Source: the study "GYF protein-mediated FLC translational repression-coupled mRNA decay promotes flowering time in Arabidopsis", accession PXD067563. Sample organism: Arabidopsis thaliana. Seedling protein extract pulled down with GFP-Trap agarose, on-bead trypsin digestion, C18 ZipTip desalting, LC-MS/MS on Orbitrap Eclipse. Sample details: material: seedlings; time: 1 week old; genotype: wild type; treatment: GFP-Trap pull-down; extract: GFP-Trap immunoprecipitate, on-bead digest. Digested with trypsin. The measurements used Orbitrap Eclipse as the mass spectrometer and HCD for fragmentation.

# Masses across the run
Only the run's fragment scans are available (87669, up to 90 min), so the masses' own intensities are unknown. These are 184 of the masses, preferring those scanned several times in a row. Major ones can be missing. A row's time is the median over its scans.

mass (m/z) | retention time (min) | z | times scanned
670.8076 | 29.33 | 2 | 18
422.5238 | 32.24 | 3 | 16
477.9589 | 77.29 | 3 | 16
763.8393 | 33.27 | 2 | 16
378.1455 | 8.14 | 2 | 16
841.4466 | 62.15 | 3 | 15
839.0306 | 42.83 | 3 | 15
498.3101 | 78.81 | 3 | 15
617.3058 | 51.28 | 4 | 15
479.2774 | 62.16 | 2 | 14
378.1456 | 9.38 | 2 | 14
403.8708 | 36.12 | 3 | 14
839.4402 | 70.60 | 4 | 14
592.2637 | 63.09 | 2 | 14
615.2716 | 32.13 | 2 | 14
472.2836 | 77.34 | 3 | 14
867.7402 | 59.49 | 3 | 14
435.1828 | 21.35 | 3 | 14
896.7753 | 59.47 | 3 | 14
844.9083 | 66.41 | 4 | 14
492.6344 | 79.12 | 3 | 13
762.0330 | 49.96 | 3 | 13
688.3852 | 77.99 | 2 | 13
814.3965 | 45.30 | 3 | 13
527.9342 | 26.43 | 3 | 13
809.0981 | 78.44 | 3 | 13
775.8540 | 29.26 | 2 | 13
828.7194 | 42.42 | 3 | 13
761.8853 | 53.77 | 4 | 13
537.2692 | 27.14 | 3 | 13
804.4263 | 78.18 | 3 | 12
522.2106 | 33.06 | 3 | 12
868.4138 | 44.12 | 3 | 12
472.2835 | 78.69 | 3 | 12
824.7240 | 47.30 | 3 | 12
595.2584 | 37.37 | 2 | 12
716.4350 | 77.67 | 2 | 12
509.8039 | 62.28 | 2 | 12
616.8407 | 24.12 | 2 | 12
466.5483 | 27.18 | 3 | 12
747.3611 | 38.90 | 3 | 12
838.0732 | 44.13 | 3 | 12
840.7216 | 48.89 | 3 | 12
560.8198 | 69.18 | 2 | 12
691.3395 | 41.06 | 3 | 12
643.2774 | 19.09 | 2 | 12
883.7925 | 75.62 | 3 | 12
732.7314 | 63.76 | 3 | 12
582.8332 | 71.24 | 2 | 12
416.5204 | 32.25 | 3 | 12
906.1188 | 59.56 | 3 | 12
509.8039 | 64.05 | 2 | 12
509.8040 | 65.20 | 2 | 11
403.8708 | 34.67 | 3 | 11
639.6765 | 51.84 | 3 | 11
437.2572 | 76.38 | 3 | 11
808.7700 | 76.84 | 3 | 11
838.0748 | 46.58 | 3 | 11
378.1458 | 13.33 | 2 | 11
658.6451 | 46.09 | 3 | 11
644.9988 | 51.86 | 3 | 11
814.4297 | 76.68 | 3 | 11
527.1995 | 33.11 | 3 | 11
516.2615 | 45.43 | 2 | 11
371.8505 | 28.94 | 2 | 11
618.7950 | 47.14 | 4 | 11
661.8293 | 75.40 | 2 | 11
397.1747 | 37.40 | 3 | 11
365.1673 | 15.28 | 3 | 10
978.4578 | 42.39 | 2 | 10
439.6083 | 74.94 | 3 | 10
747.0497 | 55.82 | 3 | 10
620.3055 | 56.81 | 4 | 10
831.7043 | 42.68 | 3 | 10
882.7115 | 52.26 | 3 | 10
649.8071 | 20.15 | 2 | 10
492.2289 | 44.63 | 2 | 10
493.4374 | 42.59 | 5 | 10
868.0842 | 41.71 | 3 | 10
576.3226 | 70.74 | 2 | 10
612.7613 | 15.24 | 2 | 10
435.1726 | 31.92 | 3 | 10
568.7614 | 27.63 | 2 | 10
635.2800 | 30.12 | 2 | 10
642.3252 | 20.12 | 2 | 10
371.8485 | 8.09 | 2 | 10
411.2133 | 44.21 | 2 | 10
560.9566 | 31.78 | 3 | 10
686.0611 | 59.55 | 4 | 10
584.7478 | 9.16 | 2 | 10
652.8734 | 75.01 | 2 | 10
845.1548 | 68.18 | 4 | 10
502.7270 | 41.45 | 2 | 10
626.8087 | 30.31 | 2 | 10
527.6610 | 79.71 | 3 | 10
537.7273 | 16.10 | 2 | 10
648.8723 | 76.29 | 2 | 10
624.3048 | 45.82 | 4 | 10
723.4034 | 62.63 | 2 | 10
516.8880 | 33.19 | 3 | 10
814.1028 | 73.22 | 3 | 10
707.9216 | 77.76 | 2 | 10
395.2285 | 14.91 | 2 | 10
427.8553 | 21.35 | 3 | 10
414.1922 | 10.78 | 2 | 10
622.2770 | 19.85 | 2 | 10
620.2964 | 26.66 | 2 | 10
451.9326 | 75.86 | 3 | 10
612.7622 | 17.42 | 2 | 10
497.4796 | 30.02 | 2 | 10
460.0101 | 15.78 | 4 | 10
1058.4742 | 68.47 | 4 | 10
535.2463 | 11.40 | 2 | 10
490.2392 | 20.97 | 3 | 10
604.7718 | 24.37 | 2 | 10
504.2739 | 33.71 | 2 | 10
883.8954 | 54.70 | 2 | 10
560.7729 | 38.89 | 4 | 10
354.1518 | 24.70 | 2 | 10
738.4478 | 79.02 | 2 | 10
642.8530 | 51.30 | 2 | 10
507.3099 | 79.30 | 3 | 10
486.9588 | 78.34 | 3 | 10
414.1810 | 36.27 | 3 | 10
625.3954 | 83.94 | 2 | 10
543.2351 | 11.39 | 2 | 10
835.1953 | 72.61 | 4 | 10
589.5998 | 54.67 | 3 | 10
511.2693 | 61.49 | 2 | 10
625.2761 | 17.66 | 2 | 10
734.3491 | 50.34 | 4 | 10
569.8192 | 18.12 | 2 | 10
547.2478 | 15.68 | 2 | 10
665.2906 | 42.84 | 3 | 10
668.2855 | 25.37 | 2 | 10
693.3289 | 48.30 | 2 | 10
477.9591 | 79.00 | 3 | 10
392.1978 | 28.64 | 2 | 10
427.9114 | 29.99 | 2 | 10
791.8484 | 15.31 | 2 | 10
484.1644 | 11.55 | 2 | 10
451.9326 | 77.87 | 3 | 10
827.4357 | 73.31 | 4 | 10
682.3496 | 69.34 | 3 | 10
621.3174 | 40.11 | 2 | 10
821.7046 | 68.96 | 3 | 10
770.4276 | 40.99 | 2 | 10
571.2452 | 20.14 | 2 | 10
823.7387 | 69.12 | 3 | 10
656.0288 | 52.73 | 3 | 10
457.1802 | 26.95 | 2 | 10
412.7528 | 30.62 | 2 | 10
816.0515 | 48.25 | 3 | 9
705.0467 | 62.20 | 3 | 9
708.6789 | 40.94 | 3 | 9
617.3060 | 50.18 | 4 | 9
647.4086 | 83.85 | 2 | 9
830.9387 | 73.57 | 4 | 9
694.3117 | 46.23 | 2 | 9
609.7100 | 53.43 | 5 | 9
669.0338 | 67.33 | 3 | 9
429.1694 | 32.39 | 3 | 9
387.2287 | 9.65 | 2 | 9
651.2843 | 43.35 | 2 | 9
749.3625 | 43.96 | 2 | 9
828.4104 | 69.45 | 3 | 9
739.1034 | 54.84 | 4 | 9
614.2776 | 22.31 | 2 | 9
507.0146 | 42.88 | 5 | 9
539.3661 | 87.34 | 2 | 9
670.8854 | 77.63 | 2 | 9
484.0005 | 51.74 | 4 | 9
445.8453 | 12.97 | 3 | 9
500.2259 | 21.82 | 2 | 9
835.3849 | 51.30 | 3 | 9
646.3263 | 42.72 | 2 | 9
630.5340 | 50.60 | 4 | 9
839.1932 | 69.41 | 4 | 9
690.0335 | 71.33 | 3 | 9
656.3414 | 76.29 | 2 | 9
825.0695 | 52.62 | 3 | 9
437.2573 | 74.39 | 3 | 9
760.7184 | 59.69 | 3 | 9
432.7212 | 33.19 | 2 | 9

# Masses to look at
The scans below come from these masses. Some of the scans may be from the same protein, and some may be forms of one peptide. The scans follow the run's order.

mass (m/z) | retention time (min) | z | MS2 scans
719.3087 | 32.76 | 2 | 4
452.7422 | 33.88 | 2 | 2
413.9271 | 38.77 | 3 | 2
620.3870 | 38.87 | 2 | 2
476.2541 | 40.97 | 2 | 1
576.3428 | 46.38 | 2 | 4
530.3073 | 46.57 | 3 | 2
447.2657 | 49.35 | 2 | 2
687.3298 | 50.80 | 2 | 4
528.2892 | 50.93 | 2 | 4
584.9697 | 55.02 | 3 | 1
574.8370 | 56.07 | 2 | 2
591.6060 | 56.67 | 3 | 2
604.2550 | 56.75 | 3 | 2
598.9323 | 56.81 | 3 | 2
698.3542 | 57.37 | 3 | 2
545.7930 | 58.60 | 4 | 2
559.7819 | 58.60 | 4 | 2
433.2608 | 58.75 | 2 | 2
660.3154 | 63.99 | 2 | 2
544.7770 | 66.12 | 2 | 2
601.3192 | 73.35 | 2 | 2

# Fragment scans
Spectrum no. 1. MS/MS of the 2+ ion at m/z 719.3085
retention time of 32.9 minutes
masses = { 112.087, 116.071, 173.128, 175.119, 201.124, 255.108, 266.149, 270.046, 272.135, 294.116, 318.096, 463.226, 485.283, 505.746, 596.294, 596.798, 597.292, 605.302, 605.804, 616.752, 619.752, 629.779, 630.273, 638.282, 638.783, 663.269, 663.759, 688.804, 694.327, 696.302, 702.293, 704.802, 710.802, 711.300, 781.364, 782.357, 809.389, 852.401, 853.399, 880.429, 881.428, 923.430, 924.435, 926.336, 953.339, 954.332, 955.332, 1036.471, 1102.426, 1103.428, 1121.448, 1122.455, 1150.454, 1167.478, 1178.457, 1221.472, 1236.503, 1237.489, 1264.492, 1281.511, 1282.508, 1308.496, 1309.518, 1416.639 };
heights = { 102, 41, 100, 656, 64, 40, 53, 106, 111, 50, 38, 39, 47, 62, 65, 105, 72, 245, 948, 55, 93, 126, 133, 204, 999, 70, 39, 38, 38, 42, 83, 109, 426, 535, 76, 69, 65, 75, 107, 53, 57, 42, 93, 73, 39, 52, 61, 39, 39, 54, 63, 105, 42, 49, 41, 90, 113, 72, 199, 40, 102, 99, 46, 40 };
Top hit: no reliable match

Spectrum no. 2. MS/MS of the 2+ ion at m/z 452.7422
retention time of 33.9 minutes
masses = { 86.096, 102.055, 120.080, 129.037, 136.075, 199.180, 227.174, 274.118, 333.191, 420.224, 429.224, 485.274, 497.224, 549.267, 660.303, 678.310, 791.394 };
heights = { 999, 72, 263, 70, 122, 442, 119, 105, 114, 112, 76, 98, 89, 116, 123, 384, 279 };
Top hit: LLEESWK
Reliability: low
Other possibilities: IIEESWK, low
These differ only by I and L, which have the same mass.
Labelled peaks under the best match: {"imm. L/I": 86.096, "imm. E": 102.055, "a2+": 199.180, "b2+": 227.174, "int. SW": 274.118, "y2+": 333.191, "y3+": 420.224, "y4+": 549.267, "y5-H2O+": 660.303, "y5+": 678.310, "y6+": 791.394}

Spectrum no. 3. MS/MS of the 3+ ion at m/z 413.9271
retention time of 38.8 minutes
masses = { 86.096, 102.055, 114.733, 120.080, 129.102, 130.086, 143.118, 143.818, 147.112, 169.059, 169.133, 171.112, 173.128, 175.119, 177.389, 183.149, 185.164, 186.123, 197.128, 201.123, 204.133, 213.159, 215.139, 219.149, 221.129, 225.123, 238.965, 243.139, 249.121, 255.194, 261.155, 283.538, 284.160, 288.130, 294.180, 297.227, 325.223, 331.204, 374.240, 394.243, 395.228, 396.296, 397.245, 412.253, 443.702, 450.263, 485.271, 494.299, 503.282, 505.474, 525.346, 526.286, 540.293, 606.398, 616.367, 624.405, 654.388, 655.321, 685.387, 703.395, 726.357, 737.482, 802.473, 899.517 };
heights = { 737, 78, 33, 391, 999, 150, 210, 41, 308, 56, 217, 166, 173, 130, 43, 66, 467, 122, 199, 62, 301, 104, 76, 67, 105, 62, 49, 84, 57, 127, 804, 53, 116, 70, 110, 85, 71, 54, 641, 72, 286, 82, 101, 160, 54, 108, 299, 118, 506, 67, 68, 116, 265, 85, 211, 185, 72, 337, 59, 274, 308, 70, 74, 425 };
Top hit: LVKPVSLELGGK
Reliability: high
Labelled peaks: {"imm. L/I": 86.096, "imm. E": 102.055, "y1-H2O+": 129.102, "y1-NH3+": 130.086, "int. LG-CO": 143.118, "y1+": 147.112, "int. PV-CO": 169.133, "int. LG": 171.112, "int. SL-CO": 173.128, "a2+": 185.164, "y2-H2O+": 186.123, "int. PV": 197.128, "int. SL": 201.123, "y2+": 204.133, "b2+": 213.159, "y5-H2O++": 243.139, "y3+": 261.155, "int. PVS": 284.160, "int. VKP": 325.223, "y4+": 374.240, "int. PVSL": 397.245, "int. KPVS": 412.253, "y9++": 450.263, "y5-H2O+": 485.271, "y5+": 503.282, "int. PVSLE": 526.286, "b6-H2O+": 606.398, "y6+": 616.367, "b6+": 624.405, "y7-H2O+": 685.387, "y7+": 703.395, "b7+": 737.482, "y8+": 802.473, "y9+": 899.517}

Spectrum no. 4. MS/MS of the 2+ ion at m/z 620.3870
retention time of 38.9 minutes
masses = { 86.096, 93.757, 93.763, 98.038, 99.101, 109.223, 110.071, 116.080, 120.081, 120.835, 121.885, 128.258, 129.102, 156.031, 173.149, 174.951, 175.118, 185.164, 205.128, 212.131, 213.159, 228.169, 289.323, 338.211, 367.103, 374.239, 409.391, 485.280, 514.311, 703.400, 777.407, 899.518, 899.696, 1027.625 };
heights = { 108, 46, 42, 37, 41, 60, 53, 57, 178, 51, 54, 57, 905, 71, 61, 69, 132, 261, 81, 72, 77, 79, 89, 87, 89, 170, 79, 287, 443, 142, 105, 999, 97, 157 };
The same neutral mass as scan 3, in a different charge state and at about the same time. The peaks in common include that scan's b2+, y4+, y7+ and y9+.
Top hit: LVKPVSLELGGK
Reliability: fairly high
Labelled peaks: {"imm. L/I": 86.096, "y1-H2O+": 129.102, "a2+": 185.164, "b2+": 213.159, "int. VK": 228.169, "y4+": 374.239, "y10++": 514.311, "y7+": 703.400, "y9+": 899.518}

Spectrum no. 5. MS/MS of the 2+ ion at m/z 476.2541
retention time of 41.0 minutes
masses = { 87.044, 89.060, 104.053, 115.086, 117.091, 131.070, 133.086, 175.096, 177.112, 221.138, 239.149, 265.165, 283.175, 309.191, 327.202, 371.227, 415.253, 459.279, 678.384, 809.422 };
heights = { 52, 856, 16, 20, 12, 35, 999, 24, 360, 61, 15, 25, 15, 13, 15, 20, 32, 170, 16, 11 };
Top hit: AAMSSLLMK
Reliability: fairly high
Labelled peaks: {"imm. M": 104.053, "a2+": 115.086, "y6+": 678.384, "y7+": 809.422}

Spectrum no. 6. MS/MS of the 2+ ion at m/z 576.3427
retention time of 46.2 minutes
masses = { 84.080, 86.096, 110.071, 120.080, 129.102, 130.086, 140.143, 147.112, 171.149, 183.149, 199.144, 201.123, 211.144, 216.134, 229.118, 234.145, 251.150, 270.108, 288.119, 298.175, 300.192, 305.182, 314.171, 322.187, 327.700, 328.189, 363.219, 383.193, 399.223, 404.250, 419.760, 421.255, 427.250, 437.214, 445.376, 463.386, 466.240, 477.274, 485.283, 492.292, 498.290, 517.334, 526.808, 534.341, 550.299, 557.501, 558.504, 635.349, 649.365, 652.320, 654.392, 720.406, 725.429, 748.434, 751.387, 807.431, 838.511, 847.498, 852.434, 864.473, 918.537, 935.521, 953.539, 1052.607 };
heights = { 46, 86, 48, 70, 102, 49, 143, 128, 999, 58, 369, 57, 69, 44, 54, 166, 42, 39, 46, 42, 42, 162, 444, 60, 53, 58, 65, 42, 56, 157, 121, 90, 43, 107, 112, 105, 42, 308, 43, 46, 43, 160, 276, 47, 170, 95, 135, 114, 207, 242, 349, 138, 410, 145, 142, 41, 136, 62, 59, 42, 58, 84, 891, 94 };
Top hit: VVDLAHLVASK
Reliability: high
Labelled peaks: {"imm. K-NH3": 84.080, "imm. L/I": 86.096, "imm. H": 110.071, "y1-H2O+": 129.102, "y1-NH3+": 130.086, "y1+": 147.112, "a2+": 171.149, "b2+": 199.144, "int. DL-CO": 201.123, "y2-H2O+": 216.134, "int. DL": 229.118, "y2+": 234.145, "int. HL": 251.150, "y3+": 305.182, "b3+": 314.171, "int. LAH": 322.187, "y6++": 327.700, "int. VDL": 328.189, "y7++": 363.219, "int. VDLA": 399.223, "y4+": 404.250, "y8++": 419.760, "int. AHLV": 421.255, "b4+": 427.250, "int. DLAH": 437.214, "y9++": 477.274, "b5+": 498.290, "y5+": 517.334, "y10++": 526.808, "b6+": 635.349, "y6+": 654.392, "y7+": 725.429, "b7+": 748.434, "y8+": 838.511, "b8+": 847.498, "b9+": 918.537, "y9-H2O+": 935.521, "y9+": 953.539, "y10+": 1052.607}

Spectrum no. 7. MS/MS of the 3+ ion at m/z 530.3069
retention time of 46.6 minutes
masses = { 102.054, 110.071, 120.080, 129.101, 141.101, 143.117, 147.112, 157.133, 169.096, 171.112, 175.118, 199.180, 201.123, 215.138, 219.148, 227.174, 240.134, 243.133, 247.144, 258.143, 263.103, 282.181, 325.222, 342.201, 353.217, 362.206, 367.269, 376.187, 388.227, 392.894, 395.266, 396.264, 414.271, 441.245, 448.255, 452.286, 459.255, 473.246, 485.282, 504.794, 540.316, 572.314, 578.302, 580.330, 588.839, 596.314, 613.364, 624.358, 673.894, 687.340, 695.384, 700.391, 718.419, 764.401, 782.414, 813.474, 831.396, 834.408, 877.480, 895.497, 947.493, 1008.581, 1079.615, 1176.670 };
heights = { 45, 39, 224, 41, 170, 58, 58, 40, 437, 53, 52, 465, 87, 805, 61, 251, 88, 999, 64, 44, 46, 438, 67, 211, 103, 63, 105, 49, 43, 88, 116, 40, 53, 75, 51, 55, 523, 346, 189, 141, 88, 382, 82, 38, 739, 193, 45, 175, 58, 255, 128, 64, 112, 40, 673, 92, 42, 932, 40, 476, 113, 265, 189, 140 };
Top hit: LEVAPALISVHPSQK
Reliability: high
Labelled peaks: {"imm. E": 102.054, "imm. H": 110.071, "y1-H2O+": 129.101, "int. AP-CO": 141.101, "int. VA-CO": 143.117, "y1+": 147.112, "int. AP": 169.096, "int. VA": 171.112, "int. IS": 201.123, "a2+": 215.138, "int. APA": 240.134, "b2+": 243.133, "y2-NH3+": 258.143, "int. PAL": 282.181, "b3+": 342.201, "int. APAL": 353.217, "y3+": 362.206, "int. PALI": 395.266, "y4-H2O+": 441.245, "y8++": 448.255, "y4+": 459.255, "y9++": 504.794, "y10++": 540.316, "y5-H2O+": 578.302, "y11-NH3++": 580.330, "y11++": 588.839, "y5+": 596.314, "y12++": 624.358, "y13++": 673.894, "y6+": 695.384, "y7-H2O+": 764.401, "y7+": 782.414, "y8-H2O+": 877.480, "y8+": 895.497, "y9+": 1008.581, "y10+": 1079.615, "y11+": 1176.670}
Another precursor seems to contribute: ILFDVPNSR [z=2] - y1+ 175.118, b2+ 227.174, y4+ 473.246, y5+ 572.314, y6+ 687.340, y7+ 834.408, y8+ 947.493

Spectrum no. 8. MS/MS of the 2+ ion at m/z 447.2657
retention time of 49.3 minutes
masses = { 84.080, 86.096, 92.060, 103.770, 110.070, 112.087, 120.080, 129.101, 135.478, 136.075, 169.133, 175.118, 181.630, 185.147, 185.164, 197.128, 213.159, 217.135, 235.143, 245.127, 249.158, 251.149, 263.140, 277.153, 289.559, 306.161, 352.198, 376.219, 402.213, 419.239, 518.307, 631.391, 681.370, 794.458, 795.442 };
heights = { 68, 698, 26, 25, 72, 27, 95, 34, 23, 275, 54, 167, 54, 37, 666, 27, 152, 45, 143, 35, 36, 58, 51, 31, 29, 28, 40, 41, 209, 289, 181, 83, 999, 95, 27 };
Top hit: VIYVPFR
Reliability: high
Labelled peaks: {"imm. L/I": 86.096, "imm. R-NH3": 112.087, "imm. F": 120.080, "imm. Y": 136.075, "int. VP-CO": 169.133, "y1+": 175.118, "a2+": 185.164, "int. VP": 197.128, "b2+": 213.159, "int. PF-CO": 217.135, "int. YV-CO": 235.143, "int. PF": 245.127, "int. IY-CO": 249.158, "int. YV": 263.140, "int. IY": 277.153, "b3+": 376.219, "y3-NH3+": 402.213, "y3+": 419.239, "y4+": 518.307, "y5+": 681.370, "y6+": 794.458}

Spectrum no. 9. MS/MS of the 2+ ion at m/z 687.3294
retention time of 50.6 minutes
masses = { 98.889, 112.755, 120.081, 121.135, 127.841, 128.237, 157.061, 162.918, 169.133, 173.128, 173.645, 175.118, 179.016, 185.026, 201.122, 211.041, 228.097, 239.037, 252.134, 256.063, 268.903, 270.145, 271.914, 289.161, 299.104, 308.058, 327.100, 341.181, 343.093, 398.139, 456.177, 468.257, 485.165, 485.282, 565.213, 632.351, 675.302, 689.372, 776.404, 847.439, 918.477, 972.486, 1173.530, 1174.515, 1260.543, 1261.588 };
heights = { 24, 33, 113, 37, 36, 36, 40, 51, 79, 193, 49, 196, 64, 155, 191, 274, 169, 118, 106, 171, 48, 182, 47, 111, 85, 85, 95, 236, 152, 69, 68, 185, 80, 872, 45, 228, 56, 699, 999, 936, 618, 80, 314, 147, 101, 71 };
Top hit: not identified

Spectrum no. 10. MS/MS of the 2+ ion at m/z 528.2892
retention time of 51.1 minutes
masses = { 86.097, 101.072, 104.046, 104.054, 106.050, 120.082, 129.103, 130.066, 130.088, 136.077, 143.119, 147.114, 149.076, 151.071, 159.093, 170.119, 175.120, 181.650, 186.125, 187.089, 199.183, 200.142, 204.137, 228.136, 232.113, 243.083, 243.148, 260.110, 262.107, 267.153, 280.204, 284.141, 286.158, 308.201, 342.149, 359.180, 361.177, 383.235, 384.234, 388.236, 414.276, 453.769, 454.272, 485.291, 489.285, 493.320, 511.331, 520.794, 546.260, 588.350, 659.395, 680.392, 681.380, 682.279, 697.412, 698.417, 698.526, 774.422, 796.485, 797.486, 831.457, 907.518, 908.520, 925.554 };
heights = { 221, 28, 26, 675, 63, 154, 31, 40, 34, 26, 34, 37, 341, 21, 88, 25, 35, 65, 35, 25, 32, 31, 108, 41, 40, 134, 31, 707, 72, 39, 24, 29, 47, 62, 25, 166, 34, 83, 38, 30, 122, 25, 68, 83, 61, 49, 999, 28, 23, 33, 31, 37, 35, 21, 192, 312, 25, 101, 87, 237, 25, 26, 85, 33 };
Top hit: MQVWPPIGK
Reliability: high
Labelled peaks: {"imm. L/I": 86.097, "imm. Q": 101.072, "imm. M": 104.054, "y1-H2O+": 129.103, "y1-NH3+": 130.088, "y1+": 147.114, "imm. W": 159.093, "y2-H2O+": 186.125, "int. QV-CO": 200.142, "y2+": 204.137, "int. QV": 228.136, "a2+": 232.113, "b2-NH3+": 243.083, "b2+": 260.110, "int. WP": 284.141, "int. VW": 286.158, "int. PPI": 308.201, "b3-NH3+": 342.149, "b3+": 359.180, "y4+": 414.276, "y5+": 511.331, "y6+": 697.412, "y7+": 796.485, "y8-NH3+": 907.518}

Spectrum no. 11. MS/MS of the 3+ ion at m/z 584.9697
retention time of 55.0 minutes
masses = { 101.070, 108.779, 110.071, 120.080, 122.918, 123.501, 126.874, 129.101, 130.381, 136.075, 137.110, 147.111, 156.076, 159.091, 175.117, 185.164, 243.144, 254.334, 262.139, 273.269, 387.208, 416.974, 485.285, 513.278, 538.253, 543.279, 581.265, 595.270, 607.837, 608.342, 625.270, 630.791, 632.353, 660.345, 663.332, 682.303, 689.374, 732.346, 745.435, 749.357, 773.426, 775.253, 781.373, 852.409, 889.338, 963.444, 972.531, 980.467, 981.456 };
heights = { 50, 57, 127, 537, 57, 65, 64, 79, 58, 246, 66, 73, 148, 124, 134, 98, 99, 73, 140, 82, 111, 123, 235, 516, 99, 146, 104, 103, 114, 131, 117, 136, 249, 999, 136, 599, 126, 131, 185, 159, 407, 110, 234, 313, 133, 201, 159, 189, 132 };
Top hit: RVEQFIQAVGSFEDK
Reliability: high
Labelled peaks: {"imm. Q": 101.070, "b2-NH3++": 120.080, "y1-H2O+": 129.101, "y1+": 147.111, "y2+": 262.139, "a4+": 485.285, "b4+": 513.278, "y4+": 538.253, "a5+": 632.353, "b5+": 660.345, "y6+": 682.303, "a6+": 745.435, "y13++": 749.357, "b6+": 773.426, "y7+": 781.373, "y8+": 852.409, "y9-NH3+": 963.444, "b8+": 972.531, "y9+": 980.467}

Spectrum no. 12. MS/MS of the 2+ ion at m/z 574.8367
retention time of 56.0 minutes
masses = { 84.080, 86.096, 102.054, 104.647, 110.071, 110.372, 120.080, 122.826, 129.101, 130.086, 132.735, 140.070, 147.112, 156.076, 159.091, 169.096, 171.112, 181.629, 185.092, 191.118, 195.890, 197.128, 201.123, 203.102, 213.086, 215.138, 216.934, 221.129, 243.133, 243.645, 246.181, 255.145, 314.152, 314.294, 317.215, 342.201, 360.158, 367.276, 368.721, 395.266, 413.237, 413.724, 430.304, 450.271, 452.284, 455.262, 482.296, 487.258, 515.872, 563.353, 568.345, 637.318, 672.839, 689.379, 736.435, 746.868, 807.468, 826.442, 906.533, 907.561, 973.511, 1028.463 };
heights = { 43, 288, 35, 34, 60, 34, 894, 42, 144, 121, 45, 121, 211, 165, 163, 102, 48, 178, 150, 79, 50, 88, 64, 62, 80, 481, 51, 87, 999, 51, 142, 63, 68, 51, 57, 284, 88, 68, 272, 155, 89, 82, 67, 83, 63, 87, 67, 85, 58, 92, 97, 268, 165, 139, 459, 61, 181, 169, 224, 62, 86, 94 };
Compared with scan 7, the neutral mass is about 440.24 Da lighter. The peaks in common include scan 7's b2+ and b3+. Moved by the same mass: scan 7's y5+ to 156.076 (y1+ here), y6+ to 255.145 (y2+ here), y8+ to 455.262 (y4+ here), y9+ to 568.345 (y5+ here), y11+ to 736.435 (y7+ here).
Top hit: LEVAPALISVH
Reliability: high
Labelled peaks: {"imm. L/I": 86.096, "imm. E": 102.054, "imm. H": 110.071, "y1+": 156.076, "int. AP": 169.096, "int. VA": 171.112, "int. IS": 201.123, "a2+": 215.138, "b2+": 243.133, "y2+": 255.145, "b3+": 342.201, "y7++": 368.721, "int. PALI": 395.266, "b4+": 413.237, "y4+": 455.262, "int. PALIS": 482.296, "y5+": 568.345, "y7+": 736.435, "y8+": 807.468, "y9+": 906.533}

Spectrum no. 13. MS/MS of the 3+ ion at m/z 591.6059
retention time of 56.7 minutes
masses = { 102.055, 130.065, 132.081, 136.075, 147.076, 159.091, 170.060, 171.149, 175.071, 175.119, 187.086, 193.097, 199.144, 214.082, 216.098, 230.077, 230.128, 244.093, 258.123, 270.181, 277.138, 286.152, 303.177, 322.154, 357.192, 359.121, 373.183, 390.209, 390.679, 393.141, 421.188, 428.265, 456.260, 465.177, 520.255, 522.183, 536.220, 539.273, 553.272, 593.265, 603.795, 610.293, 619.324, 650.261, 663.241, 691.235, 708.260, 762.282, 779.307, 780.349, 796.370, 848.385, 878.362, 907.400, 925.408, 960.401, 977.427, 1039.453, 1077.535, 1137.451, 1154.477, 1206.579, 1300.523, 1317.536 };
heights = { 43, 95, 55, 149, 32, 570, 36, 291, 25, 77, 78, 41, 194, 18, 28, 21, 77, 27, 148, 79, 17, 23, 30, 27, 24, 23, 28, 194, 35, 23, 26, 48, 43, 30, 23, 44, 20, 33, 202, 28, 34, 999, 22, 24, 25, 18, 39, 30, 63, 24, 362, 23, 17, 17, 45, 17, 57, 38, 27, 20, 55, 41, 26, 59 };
Top hit: VVAWYDNEWGYSQR
Reliability: high
Labelled peaks: {"imm. E": 102.055, "imm. Y": 136.075, "imm. W": 159.091, "a2+": 171.149, "y1+": 175.119, "b2+": 199.144, "int. SQ": 216.098, "int. DN": 230.077, "int. AW-CO": 230.128, "int. NE": 244.093, "int. AW": 258.123, "b3+": 270.181, "y4++": 277.138, "y2-NH3+": 286.152, "y2+": 303.177, "int. VAW": 357.192, "int. DNE": 359.121, "y3-NH3+": 373.183, "y3+": 390.209, "int. YDN": 393.141, "int. AWY": 421.188, "a4+": 428.265, "b4+": 456.260, "int. WYD": 465.177, "int. VAWY": 520.255, "int. YDNE": 522.183, "y4+": 553.272, "y5-NH3+": 593.265, "y5+": 610.293, "b5+": 619.324, "y10-H2O++": 650.261, "y6+": 796.370, "b7+": 848.385, "y7-H2O+": 907.400, "y7+": 925.408, "b8-NH3+": 960.401, "b8+": 977.427, "y8+": 1039.453, "y9-NH3+": 1137.451, "y9+": 1154.477, "y10-NH3+": 1300.523, "y10+": 1317.536}

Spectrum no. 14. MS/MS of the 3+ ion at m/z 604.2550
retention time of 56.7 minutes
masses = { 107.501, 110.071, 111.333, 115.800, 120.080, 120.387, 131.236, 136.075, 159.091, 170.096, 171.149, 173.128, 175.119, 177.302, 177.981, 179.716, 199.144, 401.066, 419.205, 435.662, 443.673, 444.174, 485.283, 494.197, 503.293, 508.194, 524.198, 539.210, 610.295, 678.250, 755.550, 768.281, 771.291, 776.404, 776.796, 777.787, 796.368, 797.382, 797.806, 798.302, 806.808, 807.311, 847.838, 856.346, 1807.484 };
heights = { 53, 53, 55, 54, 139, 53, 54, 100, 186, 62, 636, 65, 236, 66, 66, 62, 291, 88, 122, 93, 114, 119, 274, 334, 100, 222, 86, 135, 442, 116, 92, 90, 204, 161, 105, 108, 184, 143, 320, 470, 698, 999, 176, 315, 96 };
Against scan 13, the neutral mass is about 37.95 Da heavier. Shared peaks include that scan's b2+, y1+, y5+ and y6+.
Top hit: VVAWYDNEWGYSQR + a calcium ion in place of two protons (+37.947 Da) (site open)
Reliability: fairly high
Labelled peaks: {"imm. Y": 136.075, "imm. W": 159.091, "a2+": 171.149, "y1+": 175.119, "b2+": 199.144, "y8++": 539.210, "y5+": 610.295, "y10++": 678.250, "y11++": 771.291, "y6+": 796.368, "y12-H2O++": 797.806, "y12-NH3++": 798.302, "y12++": 806.808, "y12++ isotope": 807.311, "y13-NH3++": 847.838, "y13++": 856.346}

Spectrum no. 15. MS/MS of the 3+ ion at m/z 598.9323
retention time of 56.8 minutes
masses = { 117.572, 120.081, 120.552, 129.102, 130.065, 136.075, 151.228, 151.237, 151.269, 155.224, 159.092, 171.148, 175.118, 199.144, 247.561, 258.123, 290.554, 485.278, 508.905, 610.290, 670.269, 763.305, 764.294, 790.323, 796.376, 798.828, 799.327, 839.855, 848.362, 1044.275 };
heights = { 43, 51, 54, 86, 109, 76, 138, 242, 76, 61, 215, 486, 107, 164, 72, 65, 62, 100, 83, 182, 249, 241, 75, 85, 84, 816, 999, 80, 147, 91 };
Relative to scan 13, this peptide measures about 21.98 Da heavier. Shared peaks include scan 13's b2+, y1+, y5+ and y6+.
Top hit: VVAWYDNEWGYSQR and a sodium ion in place of a proton (+21.982 Da), position not fixed by the fragments
Reliability: fairly high
Labelled peaks: {"imm. Y": 136.075, "imm. W": 159.092, "a2+": 171.148, "y1+": 175.118, "b2+": 199.144, "int. AW": 258.123, "y5+": 610.290, "y10++": 670.269, "y11++": 763.305, "y12-NH3++": 790.323, "y6+": 796.376, "y12++": 798.828, "y12++ isotope": 799.327, "y13-NH3++": 839.855, "y13++": 848.362}

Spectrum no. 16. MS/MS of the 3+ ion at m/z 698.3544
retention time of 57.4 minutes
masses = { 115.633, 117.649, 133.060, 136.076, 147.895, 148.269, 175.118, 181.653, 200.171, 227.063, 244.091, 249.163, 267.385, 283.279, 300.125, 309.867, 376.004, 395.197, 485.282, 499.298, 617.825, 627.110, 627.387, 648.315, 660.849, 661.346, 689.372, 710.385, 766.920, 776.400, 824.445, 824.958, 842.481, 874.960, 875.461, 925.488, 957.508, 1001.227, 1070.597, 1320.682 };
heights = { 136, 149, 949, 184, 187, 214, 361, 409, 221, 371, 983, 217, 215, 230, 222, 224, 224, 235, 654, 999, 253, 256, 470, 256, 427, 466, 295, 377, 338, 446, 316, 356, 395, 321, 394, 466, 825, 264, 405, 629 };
Top hit: DQTTDLVSYIDSQKPQVR
Reliability: high
Labelled peaks: {"imm. Y": 136.076, "y1+": 175.118, "b2-NH3+": 227.063, "b2+": 244.091, "y4+": 499.298, "y5+": 627.387, "y11++": 660.849, "y11++ isotope": 661.346, "y12++": 710.385, "y13++": 766.920, "y14++": 824.445, "y7+": 842.481, "y15++": 874.960, "y15++ isotope": 875.461, "y16++": 925.488, "y8+": 957.508, "y9+": 1070.597, "y11+": 1320.682}

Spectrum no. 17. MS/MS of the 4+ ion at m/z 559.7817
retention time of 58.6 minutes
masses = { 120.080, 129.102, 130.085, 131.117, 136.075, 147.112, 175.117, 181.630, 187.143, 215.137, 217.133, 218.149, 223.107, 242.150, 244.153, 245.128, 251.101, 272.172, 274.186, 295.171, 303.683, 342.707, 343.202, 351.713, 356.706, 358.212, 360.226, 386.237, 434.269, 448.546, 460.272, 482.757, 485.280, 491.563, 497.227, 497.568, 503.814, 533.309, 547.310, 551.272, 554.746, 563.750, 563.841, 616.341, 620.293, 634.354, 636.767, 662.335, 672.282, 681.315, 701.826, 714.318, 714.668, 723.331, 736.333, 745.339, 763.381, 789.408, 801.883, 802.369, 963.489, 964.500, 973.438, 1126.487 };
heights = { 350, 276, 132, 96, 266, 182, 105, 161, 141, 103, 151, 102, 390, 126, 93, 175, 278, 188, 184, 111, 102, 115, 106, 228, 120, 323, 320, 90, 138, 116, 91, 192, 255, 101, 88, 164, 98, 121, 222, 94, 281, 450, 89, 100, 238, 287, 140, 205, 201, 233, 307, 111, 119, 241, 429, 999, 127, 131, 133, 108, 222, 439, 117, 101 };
Top hit: KKFETLSYLPDLTDSELAK, carrying a calcium ion in place of two protons (+37.947 Da) at an undetermined site
Reliability: fairly high
Labelled peaks: {"imm. F": 120.080, "b2++": 129.102, "y1-NH3+": 130.085, "imm. Y": 136.075, "y1+": 147.112, "int. TL-CO": 187.143, "int. TL": 215.137, "y2+": 218.149, "int. SY-CO": 223.107, "int. SY": 251.101, "y4+": 460.272, "b4+": 533.309, "y5+": 547.310, "y10-H2O++": 554.746, "y10++": 563.750, "b5-H2O+": 616.341, "y11++": 620.293, "b5+": 634.354, "y6+": 662.335, "y12++": 701.826, "y13-H2O++": 736.333, "y13++": 745.339, "y7+": 763.381, "y14++": 801.883, "y10+": 1126.487}

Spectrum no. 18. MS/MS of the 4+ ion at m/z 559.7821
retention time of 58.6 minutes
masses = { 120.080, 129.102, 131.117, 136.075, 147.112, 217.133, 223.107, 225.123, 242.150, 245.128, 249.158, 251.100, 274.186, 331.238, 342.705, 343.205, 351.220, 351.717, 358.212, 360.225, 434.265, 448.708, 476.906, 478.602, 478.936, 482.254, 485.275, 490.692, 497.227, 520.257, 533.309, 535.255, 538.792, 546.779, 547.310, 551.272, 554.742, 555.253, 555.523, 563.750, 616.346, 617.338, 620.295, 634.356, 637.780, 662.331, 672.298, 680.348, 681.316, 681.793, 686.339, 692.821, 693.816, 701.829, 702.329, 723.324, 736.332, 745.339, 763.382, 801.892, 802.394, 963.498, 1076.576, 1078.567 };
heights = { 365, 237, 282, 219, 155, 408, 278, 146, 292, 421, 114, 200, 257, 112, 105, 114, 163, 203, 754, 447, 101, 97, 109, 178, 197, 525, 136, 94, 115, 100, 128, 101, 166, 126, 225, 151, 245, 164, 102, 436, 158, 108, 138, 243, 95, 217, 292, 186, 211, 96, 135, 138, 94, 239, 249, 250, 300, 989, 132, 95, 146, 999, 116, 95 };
The same precursor as scan 17 and at about the same time. Recurring here: that scan's y5+, y6+, y7+, y10++, y11++, y12++, y13++ and y14++.
Top hit: KKFETLSYLPDLTDSELAK with a calcium ion in place of two protons (+37.947 Da); the site is not settled
Reliability: fairly high
Labelled peaks: {"imm. F": 120.080, "b2++": 129.102, "imm. Y": 136.075, "y1+": 147.112, "y3+": 331.238, "b4+": 533.309, "y5+": 547.310, "y10-H2O++": 554.742, "precursor-NH3++++": 555.523, "y10++": 563.750, "b5-H2O+": 616.346, "b5-NH3+": 617.338, "y11++": 620.295, "b5+": 634.356, "y6+": 662.331, "y12-H2O++": 692.821, "y12++": 701.829, "y12++ isotope": 702.329, "y13-H2O++": 736.332, "y13++": 745.339, "y7+": 763.382, "y14++": 801.892, "y14++ isotope": 802.394}

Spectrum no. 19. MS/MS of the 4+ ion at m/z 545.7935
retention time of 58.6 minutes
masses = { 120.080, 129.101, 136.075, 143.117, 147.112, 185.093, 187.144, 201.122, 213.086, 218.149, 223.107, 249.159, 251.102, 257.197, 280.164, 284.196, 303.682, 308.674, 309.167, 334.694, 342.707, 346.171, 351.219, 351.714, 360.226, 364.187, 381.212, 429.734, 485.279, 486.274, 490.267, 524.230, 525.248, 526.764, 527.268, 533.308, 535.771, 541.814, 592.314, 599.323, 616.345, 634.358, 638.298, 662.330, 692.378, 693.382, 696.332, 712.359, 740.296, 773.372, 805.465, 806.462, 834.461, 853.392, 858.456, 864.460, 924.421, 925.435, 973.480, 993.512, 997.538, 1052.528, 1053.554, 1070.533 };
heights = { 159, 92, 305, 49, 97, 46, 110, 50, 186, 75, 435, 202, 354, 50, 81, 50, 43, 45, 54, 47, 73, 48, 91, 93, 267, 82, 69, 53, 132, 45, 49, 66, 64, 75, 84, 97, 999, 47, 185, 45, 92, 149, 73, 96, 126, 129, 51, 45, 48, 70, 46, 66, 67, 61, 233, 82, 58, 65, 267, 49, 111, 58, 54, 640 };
Relative to scan 17, this peptide measures about 55.95 Da lighter. The peaks in common include scan 17's b2++, b4+, b5+, y1+, y2+ and y6+. Moved by the same mass, divided by the ion's charge: that scan's y10+ to 1070.533, y10++ to 535.771, y11++ to 592.314.
Top hit: KKFETLSYLPDLT[Dehydrated]DSELAK
Reliability: medium
Labelled peaks: {"imm. F": 120.080, "b2++": 129.101, "imm. Y": 136.075, "y1+": 147.112, "int. PD-CO": 185.093, "y2-NH3+": 201.122, "int. PD": 213.086, "y2+": 218.149, "int. SY-CO": 223.107, "int. SY": 251.102, "b2+": 257.197, "b5-H2O++": 308.674, "b5-NH3++": 309.167, "y7-H2O++": 364.187, "y8++": 429.734, "b8-H2O++": 490.267, "int. PDLT[Dehydrated]D": 524.230, "y10-H2O++": 526.764, "y10-H2O++ isotope": 527.268, "b4+": 533.308, "y10++": 535.771, "y11++": 592.314, "b5-H2O+": 616.345, "b5+": 634.358, "y6+": 662.330, "b7+": 834.461, "y8+": 858.456, "y9+": 973.480, "b8+": 997.538, "y10-H2O+": 1052.528, "y10+": 1070.533}

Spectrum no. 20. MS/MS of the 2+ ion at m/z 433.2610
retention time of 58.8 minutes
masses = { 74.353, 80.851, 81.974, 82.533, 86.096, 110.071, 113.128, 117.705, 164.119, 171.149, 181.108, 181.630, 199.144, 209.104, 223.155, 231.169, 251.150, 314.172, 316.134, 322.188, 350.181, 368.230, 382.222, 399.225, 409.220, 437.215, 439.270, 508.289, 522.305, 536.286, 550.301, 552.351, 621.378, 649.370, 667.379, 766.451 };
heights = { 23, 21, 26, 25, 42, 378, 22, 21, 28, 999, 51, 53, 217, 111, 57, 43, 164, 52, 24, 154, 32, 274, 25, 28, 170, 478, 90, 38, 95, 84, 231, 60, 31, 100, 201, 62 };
Against scan 6, the neutral mass is about 286.16 Da lighter. Shared peaks include that scan's b2+ and b3+. Moved by the same mass: that scan's y5+ to 231.169 (y2+ here), y6+ to 368.230 (y3+ here), y7+ to 439.270 (y4+ here), y8+ to 552.351 (y5+ here), y9+ to 667.379 (y6+ here).
Top hit: VVDLAHLV
Reliability: fairly high
Labelled peaks: {"imm. L/I": 86.096, "imm. H": 110.071, "a2+": 171.149, "int. AH-CO": 181.108, "b2+": 199.144, "int. AH": 209.104, "int. HL-CO": 223.155, "y2+": 231.169, "int. HL": 251.150, "b3+": 314.172, "int. LAH": 322.188, "y3+": 368.230, "int. VDLA": 399.225, "int. DLAH": 437.215, "y4+": 439.270, "y5+": 552.351, "y6-H2O+": 649.370, "y6+": 667.379, "y7+": 766.451}

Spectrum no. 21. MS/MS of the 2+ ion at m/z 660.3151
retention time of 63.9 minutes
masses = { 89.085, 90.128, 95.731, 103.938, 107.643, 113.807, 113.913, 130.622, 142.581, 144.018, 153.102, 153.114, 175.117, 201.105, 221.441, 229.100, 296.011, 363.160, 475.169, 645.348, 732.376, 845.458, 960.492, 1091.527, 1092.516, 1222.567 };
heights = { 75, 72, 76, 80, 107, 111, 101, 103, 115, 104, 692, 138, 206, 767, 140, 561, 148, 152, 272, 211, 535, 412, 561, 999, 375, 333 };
Top hit: PMMDLSGWNLR
Reliability: high
Labelled peaks: {"y1+": 175.117, "a2+": 201.105, "b2+": 229.100, "b4+": 475.169, "y5+": 645.348, "y6+": 732.376, "y7+": 845.458, "y8+": 960.492, "y9+": 1091.527, "y10+": 1222.567}

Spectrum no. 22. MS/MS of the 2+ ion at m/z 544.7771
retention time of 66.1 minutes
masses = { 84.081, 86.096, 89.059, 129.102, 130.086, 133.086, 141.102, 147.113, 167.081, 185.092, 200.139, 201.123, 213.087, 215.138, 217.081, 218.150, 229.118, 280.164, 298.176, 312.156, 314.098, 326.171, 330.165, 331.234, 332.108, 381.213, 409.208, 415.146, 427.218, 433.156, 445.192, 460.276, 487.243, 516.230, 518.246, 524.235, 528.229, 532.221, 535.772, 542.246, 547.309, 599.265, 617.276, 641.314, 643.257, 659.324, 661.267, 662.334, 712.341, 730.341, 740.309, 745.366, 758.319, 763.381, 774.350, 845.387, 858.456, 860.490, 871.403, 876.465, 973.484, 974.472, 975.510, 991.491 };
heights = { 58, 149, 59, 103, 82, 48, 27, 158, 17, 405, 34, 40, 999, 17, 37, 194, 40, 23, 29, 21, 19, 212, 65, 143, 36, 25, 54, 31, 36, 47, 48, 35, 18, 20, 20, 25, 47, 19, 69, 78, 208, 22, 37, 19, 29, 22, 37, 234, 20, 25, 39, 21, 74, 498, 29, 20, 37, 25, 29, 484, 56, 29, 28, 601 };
Against scan 17, this peptide measures about 1147.56 Da lighter. Shared peaks include that scan's y1+, y2+, y4+, y5+, y6+ and y7+.
Top hit: PDLTDSELAK
Reliability: high
Labelled peaks: {"imm. K-NH3": 84.081, "imm. L/I": 86.096, "y1-H2O+": 129.102, "y1-NH3+": 130.086, "y1+": 147.113, "a2+": 185.092, "y2-H2O+": 200.139, "y2-NH3+": 201.123, "b2+": 213.087, "int. LT": 215.138, "int. TD": 217.081, "y2+": 218.150, "int. DL": 229.118, "a3+": 298.176, "int. DLT-H2O": 312.156, "int. DSE-H2O": 314.098, "b3+": 326.171, "int. DLT": 330.165, "y3+": 331.234, "int. DSE": 332.108, "b4-H2O+": 409.208, "b4+": 427.218, "int. TDSE": 433.156, "int. DLTD": 445.192, "y4+": 460.276, "y9-H2O++": 487.243, "b5-H2O+": 524.235, "precursor-H2O++": 535.772, "b5+": 542.246, "y5+": 547.309, "y6+": 662.334, "b7-H2O+": 740.309, "y7-H2O+": 745.366, "b7+": 758.319, "y7+": 763.381, "y8-H2O+": 858.456, "b8+": 871.403, "y8+": 876.465, "y9-H2O+": 973.484, "y9-NH3+": 974.472, "y9+": 991.491}

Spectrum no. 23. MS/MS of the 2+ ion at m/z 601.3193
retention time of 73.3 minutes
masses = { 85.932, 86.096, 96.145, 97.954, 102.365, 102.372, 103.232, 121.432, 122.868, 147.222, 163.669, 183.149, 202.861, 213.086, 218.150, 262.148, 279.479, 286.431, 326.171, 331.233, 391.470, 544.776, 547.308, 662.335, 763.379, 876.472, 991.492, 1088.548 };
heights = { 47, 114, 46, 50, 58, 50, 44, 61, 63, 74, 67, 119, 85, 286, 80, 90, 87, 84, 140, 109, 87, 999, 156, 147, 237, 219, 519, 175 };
Compared with scan 22, the neutral mass is about 113.08 Da heavier. The peaks in common include that scan's y2+, y3+, y5+, y6+, y7+, y8+ and y9+. Moved by the same mass: that scan's b2+ to 326.171 (b3+ here).
Top hit: LPDLTDSELAK
Reliability: high
Labelled peaks: {"imm. L/I": 86.096, "a2+": 183.149, "int. PD": 213.086, "y2+": 218.150, "b3+": 326.171, "y3+": 331.233, "y10++": 544.776, "y5+": 547.308, "y6+": 662.335, "y7+": 763.379, "y8+": 876.472, "y9+": 991.492, "y10+": 1088.548}

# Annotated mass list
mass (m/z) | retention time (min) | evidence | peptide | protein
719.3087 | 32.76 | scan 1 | unknown | -
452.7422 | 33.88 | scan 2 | LLEESWK (I or L uncertain) | EMB2761 (or a close relative)
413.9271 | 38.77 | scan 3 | LVKPVSLELGGK | ALDH10A9
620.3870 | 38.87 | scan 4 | LVKPVSLELGGK | ALDH10A9
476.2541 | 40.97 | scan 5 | AAMSSLLMK | TRM82
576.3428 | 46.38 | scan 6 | VVDLAHLVASK | GAPB
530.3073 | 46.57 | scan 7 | LEVAPALISVHPSQK | TRM82
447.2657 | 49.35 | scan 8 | VIYVPFR | RPS7B (or a close relative)
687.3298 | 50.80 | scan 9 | unknown | -
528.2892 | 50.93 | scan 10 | MQVWPPIGK | RBCS-1A
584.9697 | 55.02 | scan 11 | RVEQFIQAVGSFEDK | XRN3
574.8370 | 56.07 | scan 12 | LEVAPALISVH | TRM82
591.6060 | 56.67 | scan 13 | VVAWYDNEWGYSQR | GAPB
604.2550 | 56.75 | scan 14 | VVAWYDNEWGYSQR plus a calcium ion in place of two protons (+37.947 Da), site not determined | GAPB
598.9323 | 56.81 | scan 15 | VVAWYDNEWGYSQR + a sodium ion in place of a proton (+21.982 Da) (site open) | GAPB
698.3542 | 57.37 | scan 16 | DQTTDLVSYIDSQKPQVR | UGT71B1
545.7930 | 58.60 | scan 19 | KKFETLSYLPDLT[Dehydrated]DSELAK (uncertain) | RBCS-1A, if the peptide is right
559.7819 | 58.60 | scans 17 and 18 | KKFETLSYLPDLTDSELAK and a calcium ion in place of two protons (+37.947 Da), position not fixed by the fragments | RBCS-1A
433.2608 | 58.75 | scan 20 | VVDLAHLV | GAPB (or a close relative)
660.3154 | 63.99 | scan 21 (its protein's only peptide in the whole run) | PMMDLSGWNLR | Regulator of chromosome condensation (RCC1) family protein (F4HQZ1) (rests on one peptide)
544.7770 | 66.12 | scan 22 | PDLTDSELAK | RBCS-1A
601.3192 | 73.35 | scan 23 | LPDLTDSELAK | RBCS-1A

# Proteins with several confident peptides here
- Scans 5, 7 and 12: 3 peptides of tRNA (guanine-N(7)-)-methyltransferase non-catalytic subunit (TRM82, Q93WD7). These scans cover residues 16-30 and 397-405 of its 427 residues.
- Scans 6, 13, 14, 15 and 20: 3 peptides of Glyceraldehyde-3-phosphate dehydrogenase GAPB, chloroplastic (GAPB, P25857). These scans cover residues 393-417 of its 447 residues. 1 of the peptides could also come from a close relative.
- Scans 10, 17, 18, 22 and 23: 4 peptides of Ribulose bisphosphate carboxylase small subunit 1A, chloroplastic (RBCS-1A, P10795). These scans cover residues 56-83 of its 180 residues. Scan 19 may belong here too.